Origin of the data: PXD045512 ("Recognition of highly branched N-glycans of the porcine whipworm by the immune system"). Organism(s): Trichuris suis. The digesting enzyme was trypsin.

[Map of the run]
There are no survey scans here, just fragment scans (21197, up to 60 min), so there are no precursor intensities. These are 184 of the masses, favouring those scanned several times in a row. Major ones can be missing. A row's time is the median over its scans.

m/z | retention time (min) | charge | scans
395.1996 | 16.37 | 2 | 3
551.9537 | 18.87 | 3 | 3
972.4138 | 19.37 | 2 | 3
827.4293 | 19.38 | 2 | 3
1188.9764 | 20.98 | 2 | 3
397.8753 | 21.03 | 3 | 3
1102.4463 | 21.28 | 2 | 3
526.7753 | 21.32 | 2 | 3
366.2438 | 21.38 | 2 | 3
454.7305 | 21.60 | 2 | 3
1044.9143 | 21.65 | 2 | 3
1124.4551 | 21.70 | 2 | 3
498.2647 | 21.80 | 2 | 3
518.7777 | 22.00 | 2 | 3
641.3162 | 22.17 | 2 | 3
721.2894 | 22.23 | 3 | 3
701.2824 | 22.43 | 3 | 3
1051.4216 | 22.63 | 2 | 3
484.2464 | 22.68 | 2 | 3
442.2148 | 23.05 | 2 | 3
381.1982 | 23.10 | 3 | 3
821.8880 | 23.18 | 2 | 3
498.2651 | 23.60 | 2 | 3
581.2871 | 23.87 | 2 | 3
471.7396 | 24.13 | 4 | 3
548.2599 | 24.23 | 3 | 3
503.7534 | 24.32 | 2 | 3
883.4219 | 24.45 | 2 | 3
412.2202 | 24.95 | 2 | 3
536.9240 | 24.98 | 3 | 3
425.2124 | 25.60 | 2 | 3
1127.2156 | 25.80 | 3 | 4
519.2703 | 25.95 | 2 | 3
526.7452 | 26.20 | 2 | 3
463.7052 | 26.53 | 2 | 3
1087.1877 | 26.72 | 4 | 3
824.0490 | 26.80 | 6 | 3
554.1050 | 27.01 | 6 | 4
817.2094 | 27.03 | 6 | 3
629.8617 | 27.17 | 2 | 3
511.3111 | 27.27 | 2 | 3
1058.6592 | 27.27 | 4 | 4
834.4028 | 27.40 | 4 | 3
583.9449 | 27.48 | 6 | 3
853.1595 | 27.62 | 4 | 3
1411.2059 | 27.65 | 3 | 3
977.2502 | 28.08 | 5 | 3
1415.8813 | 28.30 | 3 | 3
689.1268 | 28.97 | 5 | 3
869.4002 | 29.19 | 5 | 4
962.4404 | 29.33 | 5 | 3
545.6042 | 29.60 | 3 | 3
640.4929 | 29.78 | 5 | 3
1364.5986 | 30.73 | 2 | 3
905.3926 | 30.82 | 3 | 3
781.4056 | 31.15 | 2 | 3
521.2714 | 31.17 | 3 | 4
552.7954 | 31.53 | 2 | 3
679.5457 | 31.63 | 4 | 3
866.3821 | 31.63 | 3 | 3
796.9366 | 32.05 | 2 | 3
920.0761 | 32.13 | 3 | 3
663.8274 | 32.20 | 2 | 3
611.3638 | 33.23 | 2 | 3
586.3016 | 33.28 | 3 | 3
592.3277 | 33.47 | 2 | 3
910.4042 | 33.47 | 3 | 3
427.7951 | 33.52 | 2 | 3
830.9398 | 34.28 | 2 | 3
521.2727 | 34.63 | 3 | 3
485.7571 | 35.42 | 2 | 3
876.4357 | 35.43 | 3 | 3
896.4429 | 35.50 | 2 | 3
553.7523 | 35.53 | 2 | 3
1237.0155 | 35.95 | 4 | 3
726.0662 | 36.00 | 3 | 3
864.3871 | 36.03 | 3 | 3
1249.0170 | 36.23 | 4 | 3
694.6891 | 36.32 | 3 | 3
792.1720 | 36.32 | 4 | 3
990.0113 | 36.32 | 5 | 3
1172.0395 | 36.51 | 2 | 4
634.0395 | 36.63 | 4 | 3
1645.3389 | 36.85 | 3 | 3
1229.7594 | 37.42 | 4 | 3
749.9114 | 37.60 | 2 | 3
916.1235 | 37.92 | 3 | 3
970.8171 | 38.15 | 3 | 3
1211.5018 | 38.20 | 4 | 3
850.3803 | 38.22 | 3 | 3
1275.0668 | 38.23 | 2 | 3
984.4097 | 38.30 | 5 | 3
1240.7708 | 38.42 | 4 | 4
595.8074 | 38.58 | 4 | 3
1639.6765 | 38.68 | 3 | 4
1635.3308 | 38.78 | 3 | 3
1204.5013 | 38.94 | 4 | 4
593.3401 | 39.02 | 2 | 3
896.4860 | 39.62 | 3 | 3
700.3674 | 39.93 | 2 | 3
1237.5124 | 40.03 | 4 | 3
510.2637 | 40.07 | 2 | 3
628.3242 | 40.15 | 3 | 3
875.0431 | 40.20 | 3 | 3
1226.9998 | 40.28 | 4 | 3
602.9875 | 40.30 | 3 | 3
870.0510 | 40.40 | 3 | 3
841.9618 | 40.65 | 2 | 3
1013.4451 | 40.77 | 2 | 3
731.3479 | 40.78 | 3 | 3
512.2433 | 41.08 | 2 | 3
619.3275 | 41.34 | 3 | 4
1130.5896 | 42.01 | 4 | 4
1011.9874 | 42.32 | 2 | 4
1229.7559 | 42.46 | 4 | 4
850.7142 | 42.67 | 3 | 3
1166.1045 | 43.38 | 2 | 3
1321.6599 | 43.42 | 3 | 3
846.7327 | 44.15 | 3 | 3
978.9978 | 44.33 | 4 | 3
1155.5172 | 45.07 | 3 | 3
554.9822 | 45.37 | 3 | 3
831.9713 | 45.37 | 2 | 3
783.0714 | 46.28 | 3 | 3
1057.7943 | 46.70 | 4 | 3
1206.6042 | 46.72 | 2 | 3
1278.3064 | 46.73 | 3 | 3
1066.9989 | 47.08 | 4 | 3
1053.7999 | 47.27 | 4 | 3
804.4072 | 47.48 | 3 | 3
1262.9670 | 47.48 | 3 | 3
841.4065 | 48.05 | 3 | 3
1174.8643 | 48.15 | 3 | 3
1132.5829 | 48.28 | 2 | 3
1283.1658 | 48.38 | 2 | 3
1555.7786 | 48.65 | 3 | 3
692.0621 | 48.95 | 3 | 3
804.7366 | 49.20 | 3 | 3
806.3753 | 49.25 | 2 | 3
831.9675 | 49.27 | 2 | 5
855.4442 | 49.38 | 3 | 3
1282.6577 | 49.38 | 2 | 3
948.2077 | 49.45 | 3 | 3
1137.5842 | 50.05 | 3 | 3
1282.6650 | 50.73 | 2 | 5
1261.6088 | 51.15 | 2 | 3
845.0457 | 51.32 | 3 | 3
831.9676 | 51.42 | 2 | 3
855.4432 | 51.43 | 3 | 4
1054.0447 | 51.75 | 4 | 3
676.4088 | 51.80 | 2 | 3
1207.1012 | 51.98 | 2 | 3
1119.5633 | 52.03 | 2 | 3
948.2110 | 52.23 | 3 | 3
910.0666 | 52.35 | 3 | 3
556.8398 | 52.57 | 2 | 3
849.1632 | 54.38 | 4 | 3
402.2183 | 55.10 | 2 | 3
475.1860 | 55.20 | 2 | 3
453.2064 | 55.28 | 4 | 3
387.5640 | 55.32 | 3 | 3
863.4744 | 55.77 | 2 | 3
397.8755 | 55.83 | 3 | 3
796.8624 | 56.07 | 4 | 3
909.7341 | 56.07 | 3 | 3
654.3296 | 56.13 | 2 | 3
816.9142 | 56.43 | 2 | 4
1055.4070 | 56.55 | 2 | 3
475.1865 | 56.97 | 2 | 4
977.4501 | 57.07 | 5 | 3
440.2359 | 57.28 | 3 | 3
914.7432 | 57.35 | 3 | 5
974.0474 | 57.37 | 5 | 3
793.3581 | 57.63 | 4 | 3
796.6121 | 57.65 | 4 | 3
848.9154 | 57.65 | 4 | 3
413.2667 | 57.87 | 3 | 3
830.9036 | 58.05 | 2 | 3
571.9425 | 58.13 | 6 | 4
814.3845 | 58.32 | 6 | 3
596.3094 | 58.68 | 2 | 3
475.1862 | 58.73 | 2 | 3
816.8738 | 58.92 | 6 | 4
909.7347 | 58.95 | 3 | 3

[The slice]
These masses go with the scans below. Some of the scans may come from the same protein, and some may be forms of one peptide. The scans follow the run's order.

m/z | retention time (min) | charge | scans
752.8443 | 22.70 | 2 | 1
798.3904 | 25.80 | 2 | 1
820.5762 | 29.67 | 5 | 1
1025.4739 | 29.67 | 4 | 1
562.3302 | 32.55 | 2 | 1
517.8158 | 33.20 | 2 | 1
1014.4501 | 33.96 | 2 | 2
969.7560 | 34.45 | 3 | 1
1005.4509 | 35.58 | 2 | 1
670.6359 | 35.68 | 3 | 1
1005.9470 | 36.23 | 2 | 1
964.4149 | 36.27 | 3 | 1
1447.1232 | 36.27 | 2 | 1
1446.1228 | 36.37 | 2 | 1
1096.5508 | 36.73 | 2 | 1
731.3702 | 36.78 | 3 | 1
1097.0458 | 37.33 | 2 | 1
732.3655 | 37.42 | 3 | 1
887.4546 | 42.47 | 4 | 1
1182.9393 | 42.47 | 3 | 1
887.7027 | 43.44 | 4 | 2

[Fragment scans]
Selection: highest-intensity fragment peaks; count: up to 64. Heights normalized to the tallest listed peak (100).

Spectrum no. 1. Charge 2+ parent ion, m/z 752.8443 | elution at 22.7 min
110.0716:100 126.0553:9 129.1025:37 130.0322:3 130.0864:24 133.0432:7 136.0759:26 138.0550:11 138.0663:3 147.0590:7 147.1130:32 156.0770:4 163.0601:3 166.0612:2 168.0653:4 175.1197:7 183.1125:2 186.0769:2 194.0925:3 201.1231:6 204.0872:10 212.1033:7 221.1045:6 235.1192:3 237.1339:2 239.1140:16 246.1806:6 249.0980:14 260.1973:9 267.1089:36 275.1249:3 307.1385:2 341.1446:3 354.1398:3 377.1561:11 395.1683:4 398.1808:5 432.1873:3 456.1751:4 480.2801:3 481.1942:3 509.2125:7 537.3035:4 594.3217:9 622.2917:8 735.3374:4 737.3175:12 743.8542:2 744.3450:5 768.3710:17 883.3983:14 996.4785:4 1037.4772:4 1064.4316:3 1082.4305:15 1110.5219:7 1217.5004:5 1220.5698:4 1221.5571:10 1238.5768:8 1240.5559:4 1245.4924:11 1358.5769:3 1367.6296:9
Possible identities:
#1 HEQNIDC[+71.0371]GGGYIK - 90%
Source protein: Calreticulin (M513_10576, A0A085LUB9)
Marked peaks:
* 110.0716 = imm(H)
* 129.1025 = y1-18
* 267.1089 = b2
* 147.1130 = y1
* 136.0759 = imm(Y)
* 130.0864 = y1-17
* 768.3710 = y7
* 239.1140 = a2
* 1082.4305 = b10
* 249.0980 = b2-18
* 883.3983 = y8
* 737.3175 = b6
* 377.1561 = b3-18
* 1245.4924 = b11
* 1221.5571 = y11-17
* 1367.6296 = y12
* 594.3217 = y6
* 260.1973 = y2
* 1238.5768 = y11
* 622.2917 = b5
* 509.2125 = b4
* 1110.5219 = y10
* 1217.5004 = a11
* 537.3035 = y5
* 996.4785 = y9
* 395.1683 = b3
* 1220.5698 = y11-18
* 480.2801 = y4
* 1358.5769 = b12
* 1064.4316 = b10-18

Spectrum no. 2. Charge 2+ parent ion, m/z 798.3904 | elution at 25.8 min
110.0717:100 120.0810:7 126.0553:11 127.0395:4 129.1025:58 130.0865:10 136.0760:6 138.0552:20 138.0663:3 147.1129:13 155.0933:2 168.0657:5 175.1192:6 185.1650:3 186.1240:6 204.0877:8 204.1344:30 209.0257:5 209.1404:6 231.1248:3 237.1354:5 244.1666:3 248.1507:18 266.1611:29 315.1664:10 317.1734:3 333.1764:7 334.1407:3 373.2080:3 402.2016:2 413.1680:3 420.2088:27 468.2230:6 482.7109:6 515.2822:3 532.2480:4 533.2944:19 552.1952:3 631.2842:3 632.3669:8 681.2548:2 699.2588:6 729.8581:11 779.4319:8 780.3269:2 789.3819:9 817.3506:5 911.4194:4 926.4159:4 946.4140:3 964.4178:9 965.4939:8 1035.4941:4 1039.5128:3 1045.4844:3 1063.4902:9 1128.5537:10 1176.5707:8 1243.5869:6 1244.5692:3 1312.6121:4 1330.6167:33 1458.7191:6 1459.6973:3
Possible identities:
#1 HKSDYGEFVLSEGK - 99%
Source protein: Calreticulin (M513_10576, A0A085LUB9)
Marked peaks:
* 110.0717 = imm(H)
* 129.1025 = y1-18
* 1330.6167 = y12
* 204.1344 = y2
* 266.1611 = b2
* 420.2088 = y4
* 533.2944 = y5
* 248.1507 = b2-18
* 147.1129 = y1
* 729.8581 = y13^2+
* 315.1664 = y3-18
* 1128.5537 = y10
* 130.0865 = y1-17
* 789.3819 = precursor-18^2+
* 1063.4902 = b9
* 964.4178 = b8
* 1176.5707 = b10
* 632.3669 = y6
* 965.4939 = y9
* 779.4319 = y7
* 333.1764 = y3
* 120.0810 = imm(F)
* 136.0760 = imm(Y)
* 1243.5869 = y11
* 186.1240 = y2-18
* 482.7109 = b8^2+
* 468.2230 = b4
* 1458.7191 = y13
* 817.3506 = b7
* 1312.6121 = y12-18
* 1035.4941 = a9
* 532.2480 = b9^2+
* 631.2842 = b5
* 1045.4844 = b9-18
* 515.2822 = y5-18
* 334.1407 = internal GEF
* 946.4140 = b8-18
* 402.2016 = y4-18

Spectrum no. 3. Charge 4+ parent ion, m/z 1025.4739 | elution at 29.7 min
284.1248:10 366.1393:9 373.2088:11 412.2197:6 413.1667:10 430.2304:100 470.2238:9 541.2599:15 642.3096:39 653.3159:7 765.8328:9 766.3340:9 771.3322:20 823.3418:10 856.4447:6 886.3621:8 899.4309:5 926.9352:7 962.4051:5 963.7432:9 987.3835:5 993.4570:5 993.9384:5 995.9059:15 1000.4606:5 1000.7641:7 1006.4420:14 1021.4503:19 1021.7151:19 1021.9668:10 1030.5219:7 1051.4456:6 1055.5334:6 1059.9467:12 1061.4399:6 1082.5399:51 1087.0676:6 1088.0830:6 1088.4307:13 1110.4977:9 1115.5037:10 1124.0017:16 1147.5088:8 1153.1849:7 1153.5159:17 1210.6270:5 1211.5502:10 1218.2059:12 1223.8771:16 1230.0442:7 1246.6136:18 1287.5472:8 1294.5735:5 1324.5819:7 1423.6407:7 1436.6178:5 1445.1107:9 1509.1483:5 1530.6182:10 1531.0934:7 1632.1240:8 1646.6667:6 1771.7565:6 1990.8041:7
Possible identities:
#1 KPEDWDDREMIDDETDKKPDDWEKPETIPDPDAK - 90%
Source protein: Calreticulin (M513_10576, A0A085LUB9)
Marked peaks:
* 430.2304 = y4
* 1082.5399 = y10
* 642.3096 = y6
* 771.3322 = b6
* 1153.5159 = b28^3+ iso1
* 1223.8771 = b30^3+
* 1124.0017 = b18^2+
* 995.9059 = b16^2+
* 1006.4420 = b24^3+
* 1059.9467 = b17^2+
* 284.1248 = internal PDA
* 1115.5037 = b27^3+
* 823.3418 = b13^2+
* 963.7432 = b23^3+
* 470.2238 = b4
* 766.3340 = b12^2+ iso1
* 765.8328 = b12^2+
* 1445.1107 = b23^2+
* 1287.5472 = b21^2+
* 886.3621 = b7
* 1153.1849 = b28^3+
* 926.9352 = y16^2+
* 1990.8041 = b16
* 653.3159 = internal PETIPD
* 1230.0442 = b20^2+
* 1051.4456 = b17-17^2+
* 856.4447 = y8
* 412.2197 = y4-18
* 1210.6270 = y11
* 1436.6178 = b23-17^2+
* 1294.5735 = b32^3+
* 987.3835 = b16-17^2+
* 1509.1483 = b24^2+

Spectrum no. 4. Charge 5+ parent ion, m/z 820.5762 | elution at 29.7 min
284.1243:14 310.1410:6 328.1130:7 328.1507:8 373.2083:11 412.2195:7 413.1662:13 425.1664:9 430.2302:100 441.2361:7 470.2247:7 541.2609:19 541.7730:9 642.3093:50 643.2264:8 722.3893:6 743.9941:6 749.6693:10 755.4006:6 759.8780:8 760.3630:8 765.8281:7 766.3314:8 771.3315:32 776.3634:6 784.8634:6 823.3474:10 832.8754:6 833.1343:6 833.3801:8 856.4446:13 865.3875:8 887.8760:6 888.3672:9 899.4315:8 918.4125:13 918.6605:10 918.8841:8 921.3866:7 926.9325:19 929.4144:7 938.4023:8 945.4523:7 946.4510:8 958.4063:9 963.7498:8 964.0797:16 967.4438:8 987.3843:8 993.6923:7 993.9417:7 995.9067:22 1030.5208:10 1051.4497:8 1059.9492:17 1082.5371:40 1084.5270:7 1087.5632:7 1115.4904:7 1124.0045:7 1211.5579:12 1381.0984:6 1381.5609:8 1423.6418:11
The same neutral mass as scan 3, in a different charge state and at about the same time. Shared peaks include that scan's b18^2+, b23^3+, b27^3+, y4, y6, y8, y10 and y16^2+.
Possible identities:
#1 KPEDWDDREMIDDETDKKPDDWEKPETIPDPDAK - 90%
Source protein: Calreticulin (M513_10576, A0A085LUB9)
Marked peaks:
* 430.2302 = y4
* 642.3093 = y6
* 1082.5371 = y10
* 771.3315 = b6
* 995.9067 = b16^2+
* 926.9325 = y16^2+
* 1059.9492 = b17^2+
* 964.0797 = b23^3+ iso1
* 284.1243 = internal PDA
* 856.4446 = y8
* 918.4125 = y16-17^2+
* 823.3474 = b13^2+
* 749.6693 = b18^3+
* 425.1664 = internal PDPD
* 541.7730 = y10^2+
* 938.4023 = b15^2+
* 766.3314 = b12^2+ iso1
* 987.3843 = b16-17^2+
* 1051.4497 = b17-17^2+
* 963.7498 = b23^3+
* 328.1507 = internal PET
* 765.8281 = b12^2+
* 1124.0045 = b18^2+
* 470.2247 = b4
* 328.1130 = internal PDD
* 441.2361 = internal PETI
* 412.2195 = y4-18
* 1115.4904 = b27^3+
* 887.8760 = b14^2+
* 310.1410 = internal PDP
* 755.4006 = y7

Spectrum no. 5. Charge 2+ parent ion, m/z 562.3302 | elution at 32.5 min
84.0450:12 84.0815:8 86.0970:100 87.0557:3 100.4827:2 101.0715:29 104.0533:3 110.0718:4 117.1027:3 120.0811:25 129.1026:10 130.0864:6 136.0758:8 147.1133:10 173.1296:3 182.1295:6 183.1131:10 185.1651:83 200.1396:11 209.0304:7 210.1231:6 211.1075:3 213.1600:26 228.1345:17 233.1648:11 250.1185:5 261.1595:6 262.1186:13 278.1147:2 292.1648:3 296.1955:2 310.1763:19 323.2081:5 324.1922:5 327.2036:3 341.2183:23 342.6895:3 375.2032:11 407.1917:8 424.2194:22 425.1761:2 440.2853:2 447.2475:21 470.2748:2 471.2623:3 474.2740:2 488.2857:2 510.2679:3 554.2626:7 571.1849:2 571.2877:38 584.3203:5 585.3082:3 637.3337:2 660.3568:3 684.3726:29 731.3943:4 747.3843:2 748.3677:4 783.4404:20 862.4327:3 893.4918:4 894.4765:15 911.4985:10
Possible identities:
#1 LVQVIFNYK - 99%
Source protein: Calreticulin (M513_10576, A0A085LUB9)
Marked peaks:
* 86.0970 = imm(L/I)
* 185.1651 = a2
* 571.2877 = y4
* 684.3726 = y5
* 101.0715 = imm(Q)
* 213.1600 = b2
* 120.0811 = imm(F)
* 341.2183 = b3
* 424.2194 = y3
* 783.4404 = y6
* 310.1763 = y2
* 228.1345 = internal VQ
* 894.4765 = y7-17
* 262.1186 = internal FN
* 84.0450 = imm(Q-17)
* 200.1396 = internal VQ-28
* 233.1648 = internal IF-28
* 375.2032 = internal IFN
* 147.1133 = y1
* 911.4985 = y7
* 129.1026 = y1-18
* 84.0815 = imm(K-17)
* 407.1917 = y3-17
* 136.0758 = imm(Y)
* 554.2626 = y4-17
* 261.1595 = internal IF
* 130.0864 = y1-17
* 324.1922 = b3-17
* 250.1185 = internal NY-28
* 323.2081 = b3-18
* 342.6895 = y5^2+
* 292.1648 = y2-18
* 327.2036 = internal VQV
* 87.0557 = imm(N)
* 278.1147 = internal NY
* 440.2853 = b4
* 488.2857 = internal QVIF
* 474.2740 = internal VIFN

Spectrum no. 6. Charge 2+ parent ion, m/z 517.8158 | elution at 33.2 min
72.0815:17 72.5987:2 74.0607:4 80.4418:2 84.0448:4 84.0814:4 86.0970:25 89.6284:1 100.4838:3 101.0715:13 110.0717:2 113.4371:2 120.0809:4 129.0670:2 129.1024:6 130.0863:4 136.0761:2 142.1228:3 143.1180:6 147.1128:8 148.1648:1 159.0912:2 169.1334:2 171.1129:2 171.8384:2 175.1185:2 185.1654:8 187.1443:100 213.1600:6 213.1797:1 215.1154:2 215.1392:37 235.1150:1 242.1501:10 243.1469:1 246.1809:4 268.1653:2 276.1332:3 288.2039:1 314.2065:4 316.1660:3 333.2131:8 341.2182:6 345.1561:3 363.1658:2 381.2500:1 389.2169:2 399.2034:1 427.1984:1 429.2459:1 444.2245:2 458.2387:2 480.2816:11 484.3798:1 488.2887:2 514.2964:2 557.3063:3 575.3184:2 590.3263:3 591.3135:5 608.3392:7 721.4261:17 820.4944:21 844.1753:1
Possible identities:
#1 TLVLQFSVK - 99%
Source protein: Calreticulin (M513_10576, A0A085LUB9)
Marked peaks:
* 187.1443 = a2
* 215.1392 = b2
* 86.0970 = imm(L/I)
* 820.4944 = y7
* 721.4261 = y6
* 72.0815 = imm(V)
* 101.0715 = imm(Q)
* 480.2816 = y4
* 242.1501 = internal LQ
* 333.2131 = y3
* 147.1128 = y1
* 185.1654 = internal LV-28
* 608.3392 = y5
* 341.2182 = internal VLQ
* 213.1600 = internal LV
* 129.1024 = y1-18
* 591.3135 = y5-17
* 120.0809 = imm(F)
* 246.1809 = y2
* 84.0448 = imm(Q-17)
* 84.0814 = imm(K-17)
* 74.0607 = a1
* 130.0863 = y1-17
* 314.2065 = b3
* 590.3263 = y5-18
* 345.1561 = internal QFS-18
* 276.1332 = internal QF
* 389.2169 = internal LQF
* 488.2887 = internal VLQF
* 363.1658 = internal QFS

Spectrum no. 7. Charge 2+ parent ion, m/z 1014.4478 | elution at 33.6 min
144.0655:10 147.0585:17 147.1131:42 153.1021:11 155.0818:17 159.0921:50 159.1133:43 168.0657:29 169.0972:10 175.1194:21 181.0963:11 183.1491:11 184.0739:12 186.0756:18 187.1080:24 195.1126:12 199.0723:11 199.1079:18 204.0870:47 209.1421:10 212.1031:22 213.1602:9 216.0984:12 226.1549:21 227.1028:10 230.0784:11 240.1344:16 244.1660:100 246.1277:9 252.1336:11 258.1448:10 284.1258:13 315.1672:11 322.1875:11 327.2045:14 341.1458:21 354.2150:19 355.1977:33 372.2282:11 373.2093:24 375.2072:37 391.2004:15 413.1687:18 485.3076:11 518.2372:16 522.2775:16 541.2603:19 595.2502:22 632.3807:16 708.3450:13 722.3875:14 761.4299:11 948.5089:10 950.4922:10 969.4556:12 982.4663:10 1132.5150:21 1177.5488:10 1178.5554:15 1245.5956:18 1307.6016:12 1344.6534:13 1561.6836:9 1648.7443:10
Possible identities:
#1 SVQSGNM[+15.9949]EDDWEFLQPK at M+2 - 90%
#2 SVQSGN[+0.9840]M[+15.9949]EDDWEFLQPK at M+1 - 10%
The extra dalton could be deamidation or an isotope peak.
Source protein: Calreticulin (M513_10576, A0A085LUB9)
Marked peaks, taking the likeliest candidate:
* 244.1660 = y2
* 159.0921 = imm(W)
* 159.1133 = a2
* 147.1131 = y1
* 355.1977 = y3-17
* 187.1080 = b2
* 226.1549 = y2-18
* 354.2150 = y3-18
* 632.3807 = y5
* 1178.5554 = y9 iso1
* 315.1672 = b3
* 485.3076 = y4
* 761.4299 = y6
* 372.2282 = y3
* 1177.5488 = y9
* 169.0972 = b2-18

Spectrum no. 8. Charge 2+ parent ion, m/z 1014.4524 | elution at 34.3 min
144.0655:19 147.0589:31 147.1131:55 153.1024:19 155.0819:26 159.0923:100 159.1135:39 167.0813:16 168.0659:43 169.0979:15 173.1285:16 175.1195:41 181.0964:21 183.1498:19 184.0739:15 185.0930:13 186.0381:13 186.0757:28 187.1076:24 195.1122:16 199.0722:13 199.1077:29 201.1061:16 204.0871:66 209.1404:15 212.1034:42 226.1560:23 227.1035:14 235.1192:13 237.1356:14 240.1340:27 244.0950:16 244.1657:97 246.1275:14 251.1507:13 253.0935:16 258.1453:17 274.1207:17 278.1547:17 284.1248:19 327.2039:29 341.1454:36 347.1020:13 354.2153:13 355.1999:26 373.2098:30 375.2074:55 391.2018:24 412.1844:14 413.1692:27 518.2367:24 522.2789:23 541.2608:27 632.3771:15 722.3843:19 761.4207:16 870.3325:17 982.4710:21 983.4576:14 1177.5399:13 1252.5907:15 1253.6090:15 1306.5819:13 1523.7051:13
Possible identities:
#1 SVQSGNM[+15.9949]EDDWEFLQPK at M+2 - 85%
Source protein: Calreticulin (M513_10576, A0A085LUB9)
Marked peaks:
* 159.0923 = imm(W)
* 244.1657 = y2
* 147.1131 = y1
* 159.1135 = a2
* 355.1999 = y3-17
* 187.1076 = b2
* 226.1560 = y2-18
* 761.4207 = y6
* 632.3771 = y5
* 169.0979 = b2-18
* 354.2153 = y3-18

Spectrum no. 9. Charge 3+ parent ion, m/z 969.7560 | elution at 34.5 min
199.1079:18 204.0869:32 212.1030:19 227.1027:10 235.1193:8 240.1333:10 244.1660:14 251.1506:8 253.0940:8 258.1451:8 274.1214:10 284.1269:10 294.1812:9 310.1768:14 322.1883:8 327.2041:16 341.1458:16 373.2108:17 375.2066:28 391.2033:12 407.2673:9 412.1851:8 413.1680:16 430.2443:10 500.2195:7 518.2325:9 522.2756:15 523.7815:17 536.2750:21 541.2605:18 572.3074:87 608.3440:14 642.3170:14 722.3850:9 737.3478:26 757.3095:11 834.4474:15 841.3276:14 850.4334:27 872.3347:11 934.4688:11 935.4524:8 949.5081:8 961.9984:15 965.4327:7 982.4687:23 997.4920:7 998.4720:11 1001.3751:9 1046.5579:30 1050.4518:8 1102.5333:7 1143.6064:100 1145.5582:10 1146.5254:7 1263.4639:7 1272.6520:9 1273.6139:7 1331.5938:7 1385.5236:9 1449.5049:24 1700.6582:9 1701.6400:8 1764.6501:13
Possible identities:
#1 KPDDWDDEM[+15.9949]DGEWEPPVISNPEYK - 90%
Source protein: Calreticulin (M513_10576, A0A085LUB9)
Marked peaks:
* 1143.6064 = y10
* 572.3074 = y10^2+
* 1046.5579 = y9
* 850.4334 = y7
* 737.3478 = y6
* 1449.5049 = b12
* 536.2750 = y4
* 212.1030 = internal NP
* 199.1079 = internal EP-28
* 523.7815 = y9^2+
* 341.1458 = internal NPE
* 608.3440 = internal PPVISN
* 310.1768 = y2
* 1764.6501 = b14
* 872.3347 = b7
* 757.3095 = b6
* 227.1027 = internal EP
* 294.1812 = internal PPV
* 1001.3751 = b8
* 407.2673 = internal PPVI
* 1272.6520 = y11
* 1385.5236 = b12-64
* 949.5081 = y8
* 1263.4639 = b10

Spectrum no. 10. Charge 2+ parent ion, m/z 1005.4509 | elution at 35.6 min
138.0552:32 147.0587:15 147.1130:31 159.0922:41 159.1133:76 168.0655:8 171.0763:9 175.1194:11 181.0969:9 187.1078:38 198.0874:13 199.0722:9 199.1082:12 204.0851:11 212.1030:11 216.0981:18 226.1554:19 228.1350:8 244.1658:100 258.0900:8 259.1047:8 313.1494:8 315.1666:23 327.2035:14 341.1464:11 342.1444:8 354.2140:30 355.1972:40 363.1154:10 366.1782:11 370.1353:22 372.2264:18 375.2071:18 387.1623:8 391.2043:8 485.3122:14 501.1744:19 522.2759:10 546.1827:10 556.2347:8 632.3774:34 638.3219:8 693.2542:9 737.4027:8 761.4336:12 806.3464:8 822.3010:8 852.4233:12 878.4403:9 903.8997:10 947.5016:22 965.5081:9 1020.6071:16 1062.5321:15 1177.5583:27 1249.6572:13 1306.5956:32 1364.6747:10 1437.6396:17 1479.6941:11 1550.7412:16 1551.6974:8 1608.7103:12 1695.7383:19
Possible identities:
#1 SVQSGNMEDDWEFLQPK - 99%
Source protein: Calreticulin (M513_10576, A0A085LUB9)
Marked peaks:
* 244.1658 = y2
* 159.1133 = a2
* 159.0922 = imm(W)
* 355.1972 = y3-17
* 187.1078 = b2
* 632.3774 = y5
* 1306.5956 = y10
* 147.1130 = y1
* 354.2140 = y3-18
* 1177.5583 = y9
* 315.1666 = b3
* 947.5016 = y7
* 226.1554 = y2-18
* 1695.7383 = y14
* 372.2264 = y3
* 216.0981 = internal QS
* 1437.6396 = y11
* 1062.5321 = y8
* 485.3122 = y4
* 198.0874 = internal QS-18
* 761.4336 = y6
* 1608.7103 = y13
* 903.8997 = y15-17^2+
* 546.1827 = internal EDDW
* 228.1350 = internal VQ
* 1551.6974 = y12
* 259.1047 = internal SGN
* 556.2347 = b6-17
* 387.1623 = internal QSGN

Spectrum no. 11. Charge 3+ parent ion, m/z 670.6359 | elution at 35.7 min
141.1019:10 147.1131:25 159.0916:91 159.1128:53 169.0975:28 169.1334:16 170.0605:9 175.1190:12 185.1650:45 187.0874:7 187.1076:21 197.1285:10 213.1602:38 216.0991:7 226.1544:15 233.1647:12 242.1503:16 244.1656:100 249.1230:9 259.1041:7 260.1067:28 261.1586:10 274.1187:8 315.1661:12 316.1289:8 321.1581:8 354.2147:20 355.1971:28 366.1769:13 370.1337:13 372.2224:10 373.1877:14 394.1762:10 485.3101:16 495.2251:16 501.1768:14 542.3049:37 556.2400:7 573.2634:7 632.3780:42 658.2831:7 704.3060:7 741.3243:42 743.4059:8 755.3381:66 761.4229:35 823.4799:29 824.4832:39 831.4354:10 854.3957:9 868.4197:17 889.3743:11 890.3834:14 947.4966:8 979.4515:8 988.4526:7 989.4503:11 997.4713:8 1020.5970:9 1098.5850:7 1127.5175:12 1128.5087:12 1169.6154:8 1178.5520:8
Same neutral mass as scan 10, in a different charge state and at about the same time. Shared peaks include that scan's b3, y1, y2, y3, y4, y5, y6 and y7.
Possible identities:
#1 SVQSGNMEDDWEFLQPK - 99%
Source protein: Calreticulin (M513_10576, A0A085LUB9)
Marked peaks:
* 244.1656 = y2
* 159.0916 = imm(W)
* 159.1128 = a2
* 632.3780 = y5
* 761.4229 = y6
* 355.1971 = y3-17
* 169.0975 = b2-18
* 147.1131 = y1
* 187.1076 = b2
* 354.2147 = y3-18
* 485.3101 = y4
* 242.1503 = internal LQ
* 226.1544 = y2-18
* 233.1647 = internal FL-28
* 315.1661 = b3
* 261.1586 = internal FL
* 372.2224 = y3
* 743.4059 = y6-18
* 316.1289 = internal WE
* 947.4966 = y7
* 216.0991 = internal QS
* 259.1041 = internal SGN
* 556.2400 = b6-17
* 704.3060 = b7
* 573.2634 = b6
Further peaks fit a co-eluting peptide: EVHFFNDVPVPAIPAAGAR (3+), giving y1 175.1190, b3 366.1769, y6 542.3049, y9 823.4799, b8 988.4526

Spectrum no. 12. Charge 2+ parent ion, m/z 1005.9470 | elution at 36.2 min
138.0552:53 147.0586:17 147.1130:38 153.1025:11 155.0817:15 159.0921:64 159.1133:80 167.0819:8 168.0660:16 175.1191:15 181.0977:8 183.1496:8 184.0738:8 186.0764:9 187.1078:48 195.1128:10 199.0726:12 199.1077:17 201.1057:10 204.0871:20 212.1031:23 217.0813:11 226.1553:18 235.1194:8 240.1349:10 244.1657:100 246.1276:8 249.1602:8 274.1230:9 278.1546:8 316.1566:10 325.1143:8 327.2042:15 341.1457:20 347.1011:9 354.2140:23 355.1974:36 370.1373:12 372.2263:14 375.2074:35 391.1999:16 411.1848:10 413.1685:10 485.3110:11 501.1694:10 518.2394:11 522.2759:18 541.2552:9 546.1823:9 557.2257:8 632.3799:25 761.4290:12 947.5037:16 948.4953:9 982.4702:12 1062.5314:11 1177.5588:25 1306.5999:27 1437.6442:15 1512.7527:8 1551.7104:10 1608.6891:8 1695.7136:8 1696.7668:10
Against scan 10, the neutral mass is about 0.99 Da heavier. Recurring here: that scan's y4, y5, y6, y7, y8, y9, y10 and y11.
Possible identities:
#1 SVQ[+0.9840]SGNMEDDWEFLQPK - 95%
#2 SVQSGNMEDDWEFLQPK at M+1 - 5%
The extra dalton could be deamidation or an isotope peak.
Source protein: Calreticulin (M513_10576, A0A085LUB9)
Marked peaks, taking the likeliest candidate:
* 244.1657 = y2
* 159.1133 = a2
* 159.0921 = imm(W)
* 187.1078 = b2
* 147.1130 = y1
* 355.1974 = y3-17
* 1306.5999 = y10
* 632.3799 = y5
* 1177.5588 = y9
* 354.2140 = y3-18
* 226.1553 = y2-18
* 947.5037 = y7
* 1437.6442 = y11
* 372.2263 = y3
* 761.4290 = y6
* 199.0726 = internal Q[+0.9840]S-18
* 217.0813 = internal Q[+0.9840]S
* 485.3110 = y4
* 1062.5314 = y8
* 546.1823 = internal EDDW
* 557.2257 = b6-17

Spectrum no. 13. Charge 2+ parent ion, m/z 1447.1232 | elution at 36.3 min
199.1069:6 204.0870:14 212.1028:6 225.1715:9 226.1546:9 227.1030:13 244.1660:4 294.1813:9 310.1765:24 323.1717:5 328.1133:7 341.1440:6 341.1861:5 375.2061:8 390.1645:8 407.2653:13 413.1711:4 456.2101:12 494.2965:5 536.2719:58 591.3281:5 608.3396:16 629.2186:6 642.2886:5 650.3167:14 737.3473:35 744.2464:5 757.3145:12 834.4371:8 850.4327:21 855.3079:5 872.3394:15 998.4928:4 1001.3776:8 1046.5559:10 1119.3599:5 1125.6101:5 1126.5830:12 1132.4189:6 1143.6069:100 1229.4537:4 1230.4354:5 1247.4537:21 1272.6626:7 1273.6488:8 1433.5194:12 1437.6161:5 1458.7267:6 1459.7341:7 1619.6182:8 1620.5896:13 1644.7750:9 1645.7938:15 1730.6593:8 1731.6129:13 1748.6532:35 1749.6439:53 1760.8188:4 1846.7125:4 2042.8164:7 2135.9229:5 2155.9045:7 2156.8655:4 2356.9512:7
Possible identities:
#1 KPDDWDDEMDGEWEPPVISNPEYK at M+2 - 99%
Source protein: Calreticulin (M513_10576, A0A085LUB9)
Marked peaks:
* 1143.6069 = y10
* 536.2719 = y4
* 1749.6439 = b14 iso1
* 1748.6532 = b14
* 737.3473 = y6
* 310.1765 = y2
* 1247.4537 = b10
* 850.4327 = y7
* 608.3396 = internal PPVISN
* 872.3394 = b7
* 650.3167 = y5
* 227.1030 = internal EP
* 407.2653 = internal PPVI
* 1731.6129 = b14-17
* 456.2101 = b4
* 757.3145 = b6
* 1126.5830 = y10-17
* 1433.5194 = b12
* 1046.5559 = y9
* 294.1813 = internal PPV
* 226.1546 = b2
* 1644.7750 = y14
* 1001.3776 = b8
* 390.1645 = internal PEY
* 1619.6182 = b13
* 1459.7341 = y12 iso1
* 328.1133 = internal PDD
* 1272.6626 = y11
* 341.1440 = internal NPE
* 1132.4189 = b9
* 629.2186 = internal PDDWD
* 212.1028 = internal NP
* 199.1069 = internal EP-28
* 1458.7267 = y12
* 323.1717 = b3-18
* 1437.6161 = precursor-17^2+
* 341.1861 = b3
* 744.2464 = internal PDDWDD
* 1230.4354 = b10-17
* 1125.6101 = y10-18
* 642.2886 = b5
* 855.3079 = b7-17
* 494.2965 = internal PPVIS
* 1229.4537 = b10-18

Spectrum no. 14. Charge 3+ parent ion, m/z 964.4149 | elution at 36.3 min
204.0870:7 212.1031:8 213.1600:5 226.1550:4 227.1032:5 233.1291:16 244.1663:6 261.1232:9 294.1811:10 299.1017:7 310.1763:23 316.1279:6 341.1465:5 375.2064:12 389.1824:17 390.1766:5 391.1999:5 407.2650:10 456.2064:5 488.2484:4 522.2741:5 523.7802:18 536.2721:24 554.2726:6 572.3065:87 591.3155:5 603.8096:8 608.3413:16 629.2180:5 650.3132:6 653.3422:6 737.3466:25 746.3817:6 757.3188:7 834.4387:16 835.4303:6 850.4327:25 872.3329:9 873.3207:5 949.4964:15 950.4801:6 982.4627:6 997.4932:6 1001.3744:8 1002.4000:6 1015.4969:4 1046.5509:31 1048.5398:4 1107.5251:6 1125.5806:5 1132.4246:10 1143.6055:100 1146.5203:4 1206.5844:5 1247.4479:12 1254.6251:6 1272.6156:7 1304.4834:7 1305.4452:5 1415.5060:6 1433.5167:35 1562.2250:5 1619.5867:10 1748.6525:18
Against scan 9, this peptide measures about 16.02 Da lighter. Recurring here: scan 9's y4, y6, y7, y8, y9, y9^2+, y10 and y10^2+. Moved by the same mass: that scan's b10 to 1247.4479, b14 to 1748.6525.
Possible identities:
#1 KPDDWDDEMDGEWEPPVISNPEYK - 99%
Source protein: Calreticulin (M513_10576, A0A085LUB9)
Marked peaks:
* 1143.6055 = y10
* 572.3065 = y10^2+
* 1433.5167 = b12
* 1046.5509 = y9
* 850.4327 = y7
* 737.3466 = y6
* 536.2721 = y4
* 310.1763 = y2
* 1748.6525 = b14
* 523.7802 = y9^2+
* 608.3413 = internal PPVISN
* 949.4964 = y8
* 1247.4479 = b10
* 1619.5867 = b13
* 407.2650 = internal PPVI
* 294.1811 = internal PPV
* 1132.4246 = b9
* 872.3329 = b7
* 1001.3744 = b8
* 212.1031 = internal NP
* 1304.4834 = b11
* 757.3188 = b6
* 650.3132 = y5
* 316.1279 = internal EW
* 1254.6251 = y11-18
* 1415.5060 = b12-18
* 1125.5806 = y10-18
* 341.1465 = internal NPE
* 213.1600 = internal VI
* 227.1032 = internal EP
* 629.2180 = internal PDDWD
* 456.2064 = b4
* 226.1550 = b2

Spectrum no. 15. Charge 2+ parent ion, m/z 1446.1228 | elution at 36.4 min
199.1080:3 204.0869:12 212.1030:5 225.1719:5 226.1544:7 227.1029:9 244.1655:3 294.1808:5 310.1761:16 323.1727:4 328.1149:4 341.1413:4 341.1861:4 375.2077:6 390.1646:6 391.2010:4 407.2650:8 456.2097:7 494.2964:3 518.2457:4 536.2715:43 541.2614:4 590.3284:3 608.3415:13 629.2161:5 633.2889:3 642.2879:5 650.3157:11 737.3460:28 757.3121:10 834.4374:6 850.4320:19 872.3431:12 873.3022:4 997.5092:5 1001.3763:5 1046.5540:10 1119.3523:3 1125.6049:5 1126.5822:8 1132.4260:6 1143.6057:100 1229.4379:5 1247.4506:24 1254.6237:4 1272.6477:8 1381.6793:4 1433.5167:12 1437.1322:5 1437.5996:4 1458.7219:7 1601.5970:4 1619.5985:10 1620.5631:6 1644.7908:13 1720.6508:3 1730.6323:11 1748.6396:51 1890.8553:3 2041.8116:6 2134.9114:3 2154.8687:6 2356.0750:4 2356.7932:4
Same neutral mass as scan 14, in a different charge state and at about the same time. The peaks in common include that scan's b14, y2, y4, y5, y6, y7, y9 and y10.
Possible identities:
#1 KPDDWDDEMDGEWEPPVISNPEYK - 99%
Source protein: Calreticulin (M513_10576, A0A085LUB9)
Marked peaks:
* 1143.6057 = y10
* 1748.6396 = b14
* 536.2715 = y4
* 737.3460 = y6
* 1247.4506 = b10
* 850.4320 = y7
* 310.1761 = y2
* 608.3415 = internal PPVISN
* 1644.7908 = y14
* 872.3431 = b7
* 1433.5167 = b12
* 1730.6323 = b14-18
* 650.3157 = y5
* 1046.5540 = y9
* 1619.5985 = b13
* 757.3121 = b6
* 227.1029 = internal EP
* 1126.5822 = y10-17
* 407.2650 = internal PPVI
* 1272.6477 = y11
* 1458.7219 = y12
* 456.2097 = b4
* 226.1544 = b2
* 1132.4260 = b9
* 390.1646 = internal PEY
* 2041.8116 = b17
* 1001.3763 = b8
* 294.1808 = internal PPV
* 629.2161 = internal PDDWD
* 642.2879 = b5
* 212.1030 = internal NP
* 1229.4379 = b10-18
* 1437.5996 = precursor-17^2+
* 328.1149 = internal PDD
* 341.1861 = b3
* 1601.5970 = b13-18
* 323.1727 = b3-18
* 199.1080 = internal EP-28
* 1890.8553 = y16
* 494.2964 = internal PPVIS
* 1720.6508 = a14
* 2134.9114 = y18
* 633.2889 = y5-17

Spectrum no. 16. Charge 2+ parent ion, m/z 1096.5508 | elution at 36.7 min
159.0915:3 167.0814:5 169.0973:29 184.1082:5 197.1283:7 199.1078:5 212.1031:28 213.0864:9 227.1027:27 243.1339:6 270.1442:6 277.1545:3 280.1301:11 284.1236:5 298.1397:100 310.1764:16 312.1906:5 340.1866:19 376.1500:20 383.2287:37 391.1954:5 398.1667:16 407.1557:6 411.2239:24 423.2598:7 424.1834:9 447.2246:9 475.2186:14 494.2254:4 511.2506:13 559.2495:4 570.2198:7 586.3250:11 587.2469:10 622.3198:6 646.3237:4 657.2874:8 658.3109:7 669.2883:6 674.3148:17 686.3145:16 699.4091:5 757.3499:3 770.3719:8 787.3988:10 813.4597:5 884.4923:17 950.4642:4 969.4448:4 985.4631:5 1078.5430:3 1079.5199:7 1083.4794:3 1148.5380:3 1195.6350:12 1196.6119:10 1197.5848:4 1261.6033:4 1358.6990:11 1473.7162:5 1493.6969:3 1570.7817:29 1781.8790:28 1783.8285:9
Possible identities:
#1 APEIPNPDYVPDANLYIYK - 99%
Source protein: Calreticulin (M513_10576, A0A085LUB9)
Marked peaks:
* 298.1397 = b3
* 383.2287 = a4
* 169.0973 = b2
* 1570.7817 = y13
* 1781.8790 = y15
* 212.1031 = internal PN
* 227.1027 = internal PE
* 411.2239 = b4
* 376.1500 = internal PDY
* 340.1866 = internal PEI
* 884.4923 = y7
* 674.3148 = internal PDANLY
* 310.1764 = y2
* 686.3145 = internal PNPDYV
* 398.1667 = internal PDAN
* 475.2186 = internal PDYV
* 511.2506 = internal PDANL
* 1195.6350 = y10
* 586.3250 = y4
* 1358.6990 = y11
* 280.1301 = b3-18
* 587.2469 = internal PNPDY
* 213.0864 = internal PD
* 424.1834 = internal PNPD
* 197.1283 = internal VP
* 423.2598 = y3
* 243.1339 = internal EI
* 622.3198 = b6
* 270.1442 = a3
* 199.1078 = internal PE-28
* 184.1082 = internal PN-28
* 699.4091 = y5
* 284.1236 = internal PDA
* 391.1954 = internal NLY
* 1473.7162 = y12
* 277.1545 = internal LY
* 1493.6969 = b14

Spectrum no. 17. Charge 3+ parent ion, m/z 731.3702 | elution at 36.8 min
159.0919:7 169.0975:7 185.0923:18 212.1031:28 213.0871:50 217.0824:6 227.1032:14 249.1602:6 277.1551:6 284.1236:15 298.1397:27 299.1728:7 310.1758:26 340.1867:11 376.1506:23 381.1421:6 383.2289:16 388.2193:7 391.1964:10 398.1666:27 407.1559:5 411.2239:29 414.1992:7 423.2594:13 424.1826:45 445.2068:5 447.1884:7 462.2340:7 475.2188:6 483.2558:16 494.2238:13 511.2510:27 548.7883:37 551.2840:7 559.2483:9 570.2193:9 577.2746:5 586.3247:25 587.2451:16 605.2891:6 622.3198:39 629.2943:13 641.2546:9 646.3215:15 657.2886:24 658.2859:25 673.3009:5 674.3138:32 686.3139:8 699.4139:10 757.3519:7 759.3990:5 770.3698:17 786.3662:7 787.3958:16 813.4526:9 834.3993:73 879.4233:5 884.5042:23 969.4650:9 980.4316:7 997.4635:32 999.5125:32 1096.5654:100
Same neutral mass as scan 16, in a different charge state and at about the same time. Shared peaks include that scan's b2, b3, b4, b6, y2, y3, y4 and y5.
Possible identities:
#1 APEIPNPDYVPDANLYIYK - 99%
Source protein: Calreticulin (M513_10576, A0A085LUB9)
Marked peaks:
* 1096.5654 = y9
* 834.3993 = b8
* 213.0871 = internal PD
* 424.1826 = internal PNPD
* 622.3198 = b6
* 548.7883 = y9^2+
* 999.5125 = y8
* 997.4635 = b9
* 674.3138 = internal PDANLY
* 411.2239 = b4
* 212.1031 = internal PN
* 298.1397 = b3
* 398.1666 = internal PDAN
* 511.2510 = internal PDANL
* 310.1758 = y2
* 586.3247 = y4
* 376.1506 = internal PDY
* 185.0923 = internal PD-28
* 587.2451 = internal PNPDY
* 383.2289 = a4
* 284.1236 = internal PDA
* 227.1032 = internal PE
* 423.2594 = y3
* 340.1867 = internal PEI
* 391.1964 = internal NLY
* 699.4139 = y5
* 813.4526 = y6
* 969.4650 = a9
* 686.3139 = internal PNPDYV
* 980.4316 = b9-17
* 299.1728 = internal ANL
* 169.0975 = b2
* 551.2840 = internal PEIPN
* 414.1992 = internal DANL
* 462.2340 = internal ANLY
* 475.2188 = internal PDYV
* 277.1551 = internal LY
* 249.1602 = internal LY-28
* 605.2891 = b6-17

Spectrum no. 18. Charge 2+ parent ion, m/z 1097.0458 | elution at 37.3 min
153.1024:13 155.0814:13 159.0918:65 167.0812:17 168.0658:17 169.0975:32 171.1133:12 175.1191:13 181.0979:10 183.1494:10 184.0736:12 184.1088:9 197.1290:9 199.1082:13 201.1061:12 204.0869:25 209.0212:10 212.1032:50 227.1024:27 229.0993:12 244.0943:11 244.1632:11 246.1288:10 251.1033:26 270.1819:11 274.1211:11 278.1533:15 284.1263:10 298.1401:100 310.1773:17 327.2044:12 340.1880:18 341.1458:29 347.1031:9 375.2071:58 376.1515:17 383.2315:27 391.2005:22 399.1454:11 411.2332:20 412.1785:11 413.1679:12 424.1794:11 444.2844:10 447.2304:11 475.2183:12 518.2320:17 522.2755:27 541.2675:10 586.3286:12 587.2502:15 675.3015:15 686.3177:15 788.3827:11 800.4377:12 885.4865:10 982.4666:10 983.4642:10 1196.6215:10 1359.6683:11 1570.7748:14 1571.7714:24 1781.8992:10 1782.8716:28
Against scan 17, this peptide measures about 0.99 Da heavier. Shared peaks include scan 17's b2, b3, y2 and y4.
Possible identities:
#1 APEIPNPDYVPDAN[+0.9840]LYIYK - 95%
Source protein: Calreticulin (M513_10576, A0A085LUB9)
Marked peaks:
* 298.1401 = b3
* 169.0975 = b2
* 1782.8716 = y15
* 1571.7714 = y13
* 340.1880 = internal PEI
* 376.1515 = internal PDY
* 310.1773 = y2
* 686.3177 = internal PNPDYV
* 675.3015 = internal PDAN[+0.9840]LY
* 587.2502 = internal PNPDY
* 586.3286 = y4
* 475.2183 = internal PDYV
* 1359.6683 = y11
* 983.4642 = y8-17
* 885.4865 = y7
* 1196.6215 = y10
* 284.1263 = internal PDA

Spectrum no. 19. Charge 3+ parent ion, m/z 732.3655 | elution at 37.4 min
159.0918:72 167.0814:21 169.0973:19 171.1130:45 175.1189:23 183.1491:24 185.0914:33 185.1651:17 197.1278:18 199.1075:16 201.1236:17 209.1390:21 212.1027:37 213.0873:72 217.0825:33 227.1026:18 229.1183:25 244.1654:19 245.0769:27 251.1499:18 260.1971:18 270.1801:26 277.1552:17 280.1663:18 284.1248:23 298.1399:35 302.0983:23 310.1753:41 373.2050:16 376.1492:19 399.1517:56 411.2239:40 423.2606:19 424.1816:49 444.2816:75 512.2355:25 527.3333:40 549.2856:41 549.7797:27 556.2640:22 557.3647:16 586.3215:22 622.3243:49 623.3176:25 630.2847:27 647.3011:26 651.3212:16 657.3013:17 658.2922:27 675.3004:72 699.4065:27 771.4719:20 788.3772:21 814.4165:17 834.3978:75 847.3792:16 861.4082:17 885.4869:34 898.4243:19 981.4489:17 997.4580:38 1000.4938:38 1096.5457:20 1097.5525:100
Possible identities:
#1 APEIPNPDYVPDAN[+0.9840]LYIYK at M+2 - 90%
Source protein: Calreticulin (M513_10576, A0A085LUB9)
Marked peaks:
* 1097.5525 = y9
* 834.3978 = b8
* 675.3004 = internal PDAN[+0.9840]LY
* 399.1517 = internal PDAN[+0.9840]
* 424.1816 = internal PNPD
* 622.3243 = b6
* 310.1753 = y2
* 549.2856 = y9^2+
* 411.2239 = b4
* 1000.4938 = y8
* 997.4580 = b9
* 298.1399 = b3
* 885.4869 = y7
* 699.4065 = y5
* 512.2355 = internal PDAN[+0.9840]L
* 302.0983 = internal DAN[+0.9840]
* 284.1248 = internal PDA
* 586.3215 = y4
* 1096.5457 = b10
* 376.1492 = internal PDY
* 169.0973 = b2
* 423.2606 = y3

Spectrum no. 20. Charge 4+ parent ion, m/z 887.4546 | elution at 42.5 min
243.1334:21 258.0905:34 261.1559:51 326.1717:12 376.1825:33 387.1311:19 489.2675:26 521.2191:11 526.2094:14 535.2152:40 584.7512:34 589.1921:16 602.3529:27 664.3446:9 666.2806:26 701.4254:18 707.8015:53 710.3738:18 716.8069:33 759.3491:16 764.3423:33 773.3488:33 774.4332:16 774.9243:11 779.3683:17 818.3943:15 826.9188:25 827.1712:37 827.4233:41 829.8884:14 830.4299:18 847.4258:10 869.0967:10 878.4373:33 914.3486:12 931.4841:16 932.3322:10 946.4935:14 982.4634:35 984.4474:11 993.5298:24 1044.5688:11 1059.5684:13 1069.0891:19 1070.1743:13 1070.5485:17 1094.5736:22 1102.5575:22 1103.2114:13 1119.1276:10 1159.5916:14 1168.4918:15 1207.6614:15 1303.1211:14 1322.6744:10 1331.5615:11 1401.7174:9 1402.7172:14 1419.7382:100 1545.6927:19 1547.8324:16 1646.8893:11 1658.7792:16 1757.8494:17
Possible identities:
#1 EIPC[+57.0215]ESDELTHVYTLIVKPDLTYEVLIDNK - 90%
Source protein: Calreticulin (M513_10576, A0A085LUB9)
Marked peaks:
* 1419.7382 = y12
* 261.1559 = y2
* 827.4233 = y28^4+ iso2
* 827.1712 = y28^4+ iso1
* 376.1825 = y3
* 602.3529 = y5
* 489.2675 = y4
* 826.9188 = y28^4+
* 993.5298 = y8
* 1094.5736 = y9
* 243.1334 = b2
* 1069.0891 = y18^2+
* 387.1311 = internal PC[+57.0215]E
* 710.3738 = y12^2+
* 701.4254 = y6
* 1547.8324 = y13
* 589.1921 = internal PC[+57.0215]ESD
* 774.4332 = y13^2+
* 1207.6614 = y10
* 1402.7172 = y12-17
* 326.1717 = internal PDL
* 1646.8893 = y14
* 1322.6744 = y11
* 1401.7174 = y12-18

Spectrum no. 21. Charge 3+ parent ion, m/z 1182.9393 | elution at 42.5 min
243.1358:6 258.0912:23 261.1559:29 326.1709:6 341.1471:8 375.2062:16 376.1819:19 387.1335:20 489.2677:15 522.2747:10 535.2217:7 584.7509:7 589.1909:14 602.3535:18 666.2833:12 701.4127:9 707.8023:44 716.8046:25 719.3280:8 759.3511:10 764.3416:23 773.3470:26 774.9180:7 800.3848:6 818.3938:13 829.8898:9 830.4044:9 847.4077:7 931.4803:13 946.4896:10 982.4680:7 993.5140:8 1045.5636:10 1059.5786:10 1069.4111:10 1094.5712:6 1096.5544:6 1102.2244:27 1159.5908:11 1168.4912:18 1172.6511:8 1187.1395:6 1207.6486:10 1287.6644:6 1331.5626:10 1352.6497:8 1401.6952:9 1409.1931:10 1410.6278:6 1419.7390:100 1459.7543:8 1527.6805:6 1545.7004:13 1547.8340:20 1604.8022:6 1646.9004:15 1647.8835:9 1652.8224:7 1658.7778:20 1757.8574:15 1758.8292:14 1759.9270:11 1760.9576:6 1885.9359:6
The same neutral mass as scan 20, at another charge and at about the same time. Shared peaks include scan 20's y5, y6, y8, y9, y10, y12, y13 and y14.
Possible identities:
#1 EIPC[+57.0215]ESDELTHVYTLIVKPDLTYEVLIDNK - 99%
Source protein: Calreticulin (M513_10576, A0A085LUB9)
Marked peaks:
* 1419.7390 = y12
* 261.1559 = y2
* 1102.2244 = y28^3+
* 1547.8340 = y13
* 387.1335 = internal PC[+57.0215]E
* 376.1819 = y3
* 602.3535 = y5
* 1646.9004 = y14
* 489.2677 = y4
* 589.1909 = internal PC[+57.0215]ESD
* 1207.6486 = y10
* 701.4127 = y6
* 719.3280 = internal PDLTYE
* 1459.7543 = y25^2+
* 993.5140 = y8
* 1652.8224 = y28^2+
* 1410.6278 = b12
* 326.1709 = internal PDL
* 1094.5712 = y9
* 243.1358 = b2
* 1187.1395 = y20^2+

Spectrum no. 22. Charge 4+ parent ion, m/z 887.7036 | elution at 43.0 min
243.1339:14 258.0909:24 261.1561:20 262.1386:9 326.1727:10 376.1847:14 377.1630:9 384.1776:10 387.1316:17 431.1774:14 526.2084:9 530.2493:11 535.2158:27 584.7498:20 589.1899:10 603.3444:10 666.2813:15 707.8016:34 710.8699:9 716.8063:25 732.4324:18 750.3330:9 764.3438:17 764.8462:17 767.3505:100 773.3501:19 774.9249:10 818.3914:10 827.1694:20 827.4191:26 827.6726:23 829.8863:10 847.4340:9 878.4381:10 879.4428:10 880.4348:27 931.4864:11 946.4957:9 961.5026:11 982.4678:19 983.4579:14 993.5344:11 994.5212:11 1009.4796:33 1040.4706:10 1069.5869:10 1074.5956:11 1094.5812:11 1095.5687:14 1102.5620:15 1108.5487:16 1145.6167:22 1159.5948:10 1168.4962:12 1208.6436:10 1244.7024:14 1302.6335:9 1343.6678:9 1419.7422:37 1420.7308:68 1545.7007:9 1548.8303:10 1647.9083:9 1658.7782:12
Against scan 21, the neutral mass is about 0.99 Da heavier. Shared peaks include that scan's b2. Moved by the same mass: that scan's y2 to 262.1386, y3 to 377.1630, y5 to 603.3444, y8 to 994.5212, y9 to 1095.5687.
Possible identities:
#1 EIPC[+57.0215]ESDELTHVYTLIVKPDLTYEVLIDN[+0.9840]K - 55%
Source protein: Calreticulin (M513_10576, A0A085LUB9), if the peptide is right
Marked peaks:
* 1420.7308 = y12
* 827.4191 = y28^4+ iso1
* 827.6726 = y28^4+ iso2
* 827.1694 = y28^4+
* 1102.5620 = y28^3+
* 243.1339 = b2
* 1095.5687 = y9
* 994.5212 = y8
* 1548.8303 = y13
* 603.3444 = y5
* 1069.5869 = y18^2+
* 1208.6436 = y10
* 774.9249 = y13^2+
* 262.1386 = y2
* 1647.9083 = y14
* 377.1630 = y3
* 710.8699 = y12^2+

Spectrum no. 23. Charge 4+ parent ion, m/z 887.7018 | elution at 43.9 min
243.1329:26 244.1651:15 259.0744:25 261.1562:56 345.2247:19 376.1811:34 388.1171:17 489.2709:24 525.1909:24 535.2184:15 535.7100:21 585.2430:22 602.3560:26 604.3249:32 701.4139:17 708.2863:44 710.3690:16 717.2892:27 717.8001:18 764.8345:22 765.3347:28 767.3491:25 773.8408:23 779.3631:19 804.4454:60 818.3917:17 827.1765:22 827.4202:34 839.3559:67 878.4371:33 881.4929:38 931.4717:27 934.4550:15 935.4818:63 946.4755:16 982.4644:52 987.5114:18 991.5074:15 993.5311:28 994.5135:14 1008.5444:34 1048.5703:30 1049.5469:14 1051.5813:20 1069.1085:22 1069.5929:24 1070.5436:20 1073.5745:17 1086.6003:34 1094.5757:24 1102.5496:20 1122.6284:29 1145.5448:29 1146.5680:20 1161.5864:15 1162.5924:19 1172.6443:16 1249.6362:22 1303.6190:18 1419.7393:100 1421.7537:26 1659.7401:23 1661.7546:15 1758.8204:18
Possible identities:
#1 EIPC[+57.0215]ESDELTHVYTLIVKPDLTYEVLIDNK at M+1 - 90%
Source protein: Calreticulin (M513_10576, A0A085LUB9)
Marked peaks:
* 1419.7393 = y12
* 261.1562 = y2
* 376.1811 = y3
* 604.3249 = y10^2+
* 993.5311 = y8
* 243.1329 = b2
* 602.3560 = y5
* 489.2709 = y4
* 1094.5757 = y9
* 1069.1085 = y18^2+
* 701.4139 = y6
* 710.3690 = y12^2+
* 1161.5864 = b20-18^2+

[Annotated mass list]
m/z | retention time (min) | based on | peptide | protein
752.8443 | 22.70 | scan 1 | HEQNIDC[+71.0371]GGGYIK | Calreticulin (A0A085LUB9)
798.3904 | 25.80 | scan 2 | HKSDYGEFVLSEGK | Calreticulin (A0A085LUB9)
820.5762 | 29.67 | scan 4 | KPEDWDDREMIDDETDKKPDDWEKPETIPDPDAK | Calreticulin (A0A085LUB9)
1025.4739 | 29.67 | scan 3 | KPEDWDDREMIDDETDKKPDDWEKPETIPDPDAK | Calreticulin (A0A085LUB9)
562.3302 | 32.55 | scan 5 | LVQVIFNYK | Calreticulin (A0A085LUB9)
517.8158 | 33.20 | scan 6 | TLVLQFSVK | Calreticulin (A0A085LUB9)
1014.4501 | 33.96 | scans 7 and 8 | SVQSGNM[+15.9949]EDDWEFLQPK at M+2 | Calreticulin (A0A085LUB9)
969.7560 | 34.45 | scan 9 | KPDDWDDEM[+15.9949]DGEWEPPVISNPEYK | Calreticulin (A0A085LUB9)
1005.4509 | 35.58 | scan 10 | SVQSGNMEDDWEFLQPK | Calreticulin (A0A085LUB9)
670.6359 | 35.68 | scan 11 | SVQSGNMEDDWEFLQPK | Calreticulin (A0A085LUB9)
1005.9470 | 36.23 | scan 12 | SVQ[+0.9840]SGNMEDDWEFLQPK | Calreticulin (A0A085LUB9)
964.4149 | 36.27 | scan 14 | KPDDWDDEMDGEWEPPVISNPEYK | Calreticulin (A0A085LUB9)
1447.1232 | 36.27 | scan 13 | KPDDWDDEMDGEWEPPVISNPEYK at M+2 | Calreticulin (A0A085LUB9)
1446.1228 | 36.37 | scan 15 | KPDDWDDEMDGEWEPPVISNPEYK | Calreticulin (A0A085LUB9)
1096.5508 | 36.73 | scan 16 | APEIPNPDYVPDANLYIYK | Calreticulin (A0A085LUB9)
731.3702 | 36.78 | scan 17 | APEIPNPDYVPDANLYIYK | Calreticulin (A0A085LUB9)
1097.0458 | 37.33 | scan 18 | APEIPNPDYVPDAN[+0.9840]LYIYK | Calreticulin (A0A085LUB9)
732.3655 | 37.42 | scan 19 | APEIPNPDYVPDAN[+0.9840]LYIYK at M+2 | Calreticulin (A0A085LUB9)
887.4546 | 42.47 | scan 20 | EIPC[+57.0215]ESDELTHVYTLIVKPDLTYEVLIDNK | Calreticulin (A0A085LUB9)
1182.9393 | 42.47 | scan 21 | EIPC[+57.0215]ESDELTHVYTLIVKPDLTYEVLIDNK | Calreticulin (A0A085LUB9)
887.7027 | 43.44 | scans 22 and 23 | EIPC[+57.0215]ESDELTHVYTLIVKPDLTYEVLIDNK at M+1 | Calreticulin (A0A085LUB9)

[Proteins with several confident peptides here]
- Scans 1, 2, 3, 4, 5, 6, 7, 8, 9, 10, 11, 12, 13, 14, 15, 16, 17, 18, 19, 20, 21 and 23: 9 peptides of Calreticulin (M513_10576, A0A085LUB9). These scans cover residues 40-53, 89-110, 142-150, 159-205, 214-271 and 290-308 of its 404 residues. Scan 22 may belong here too.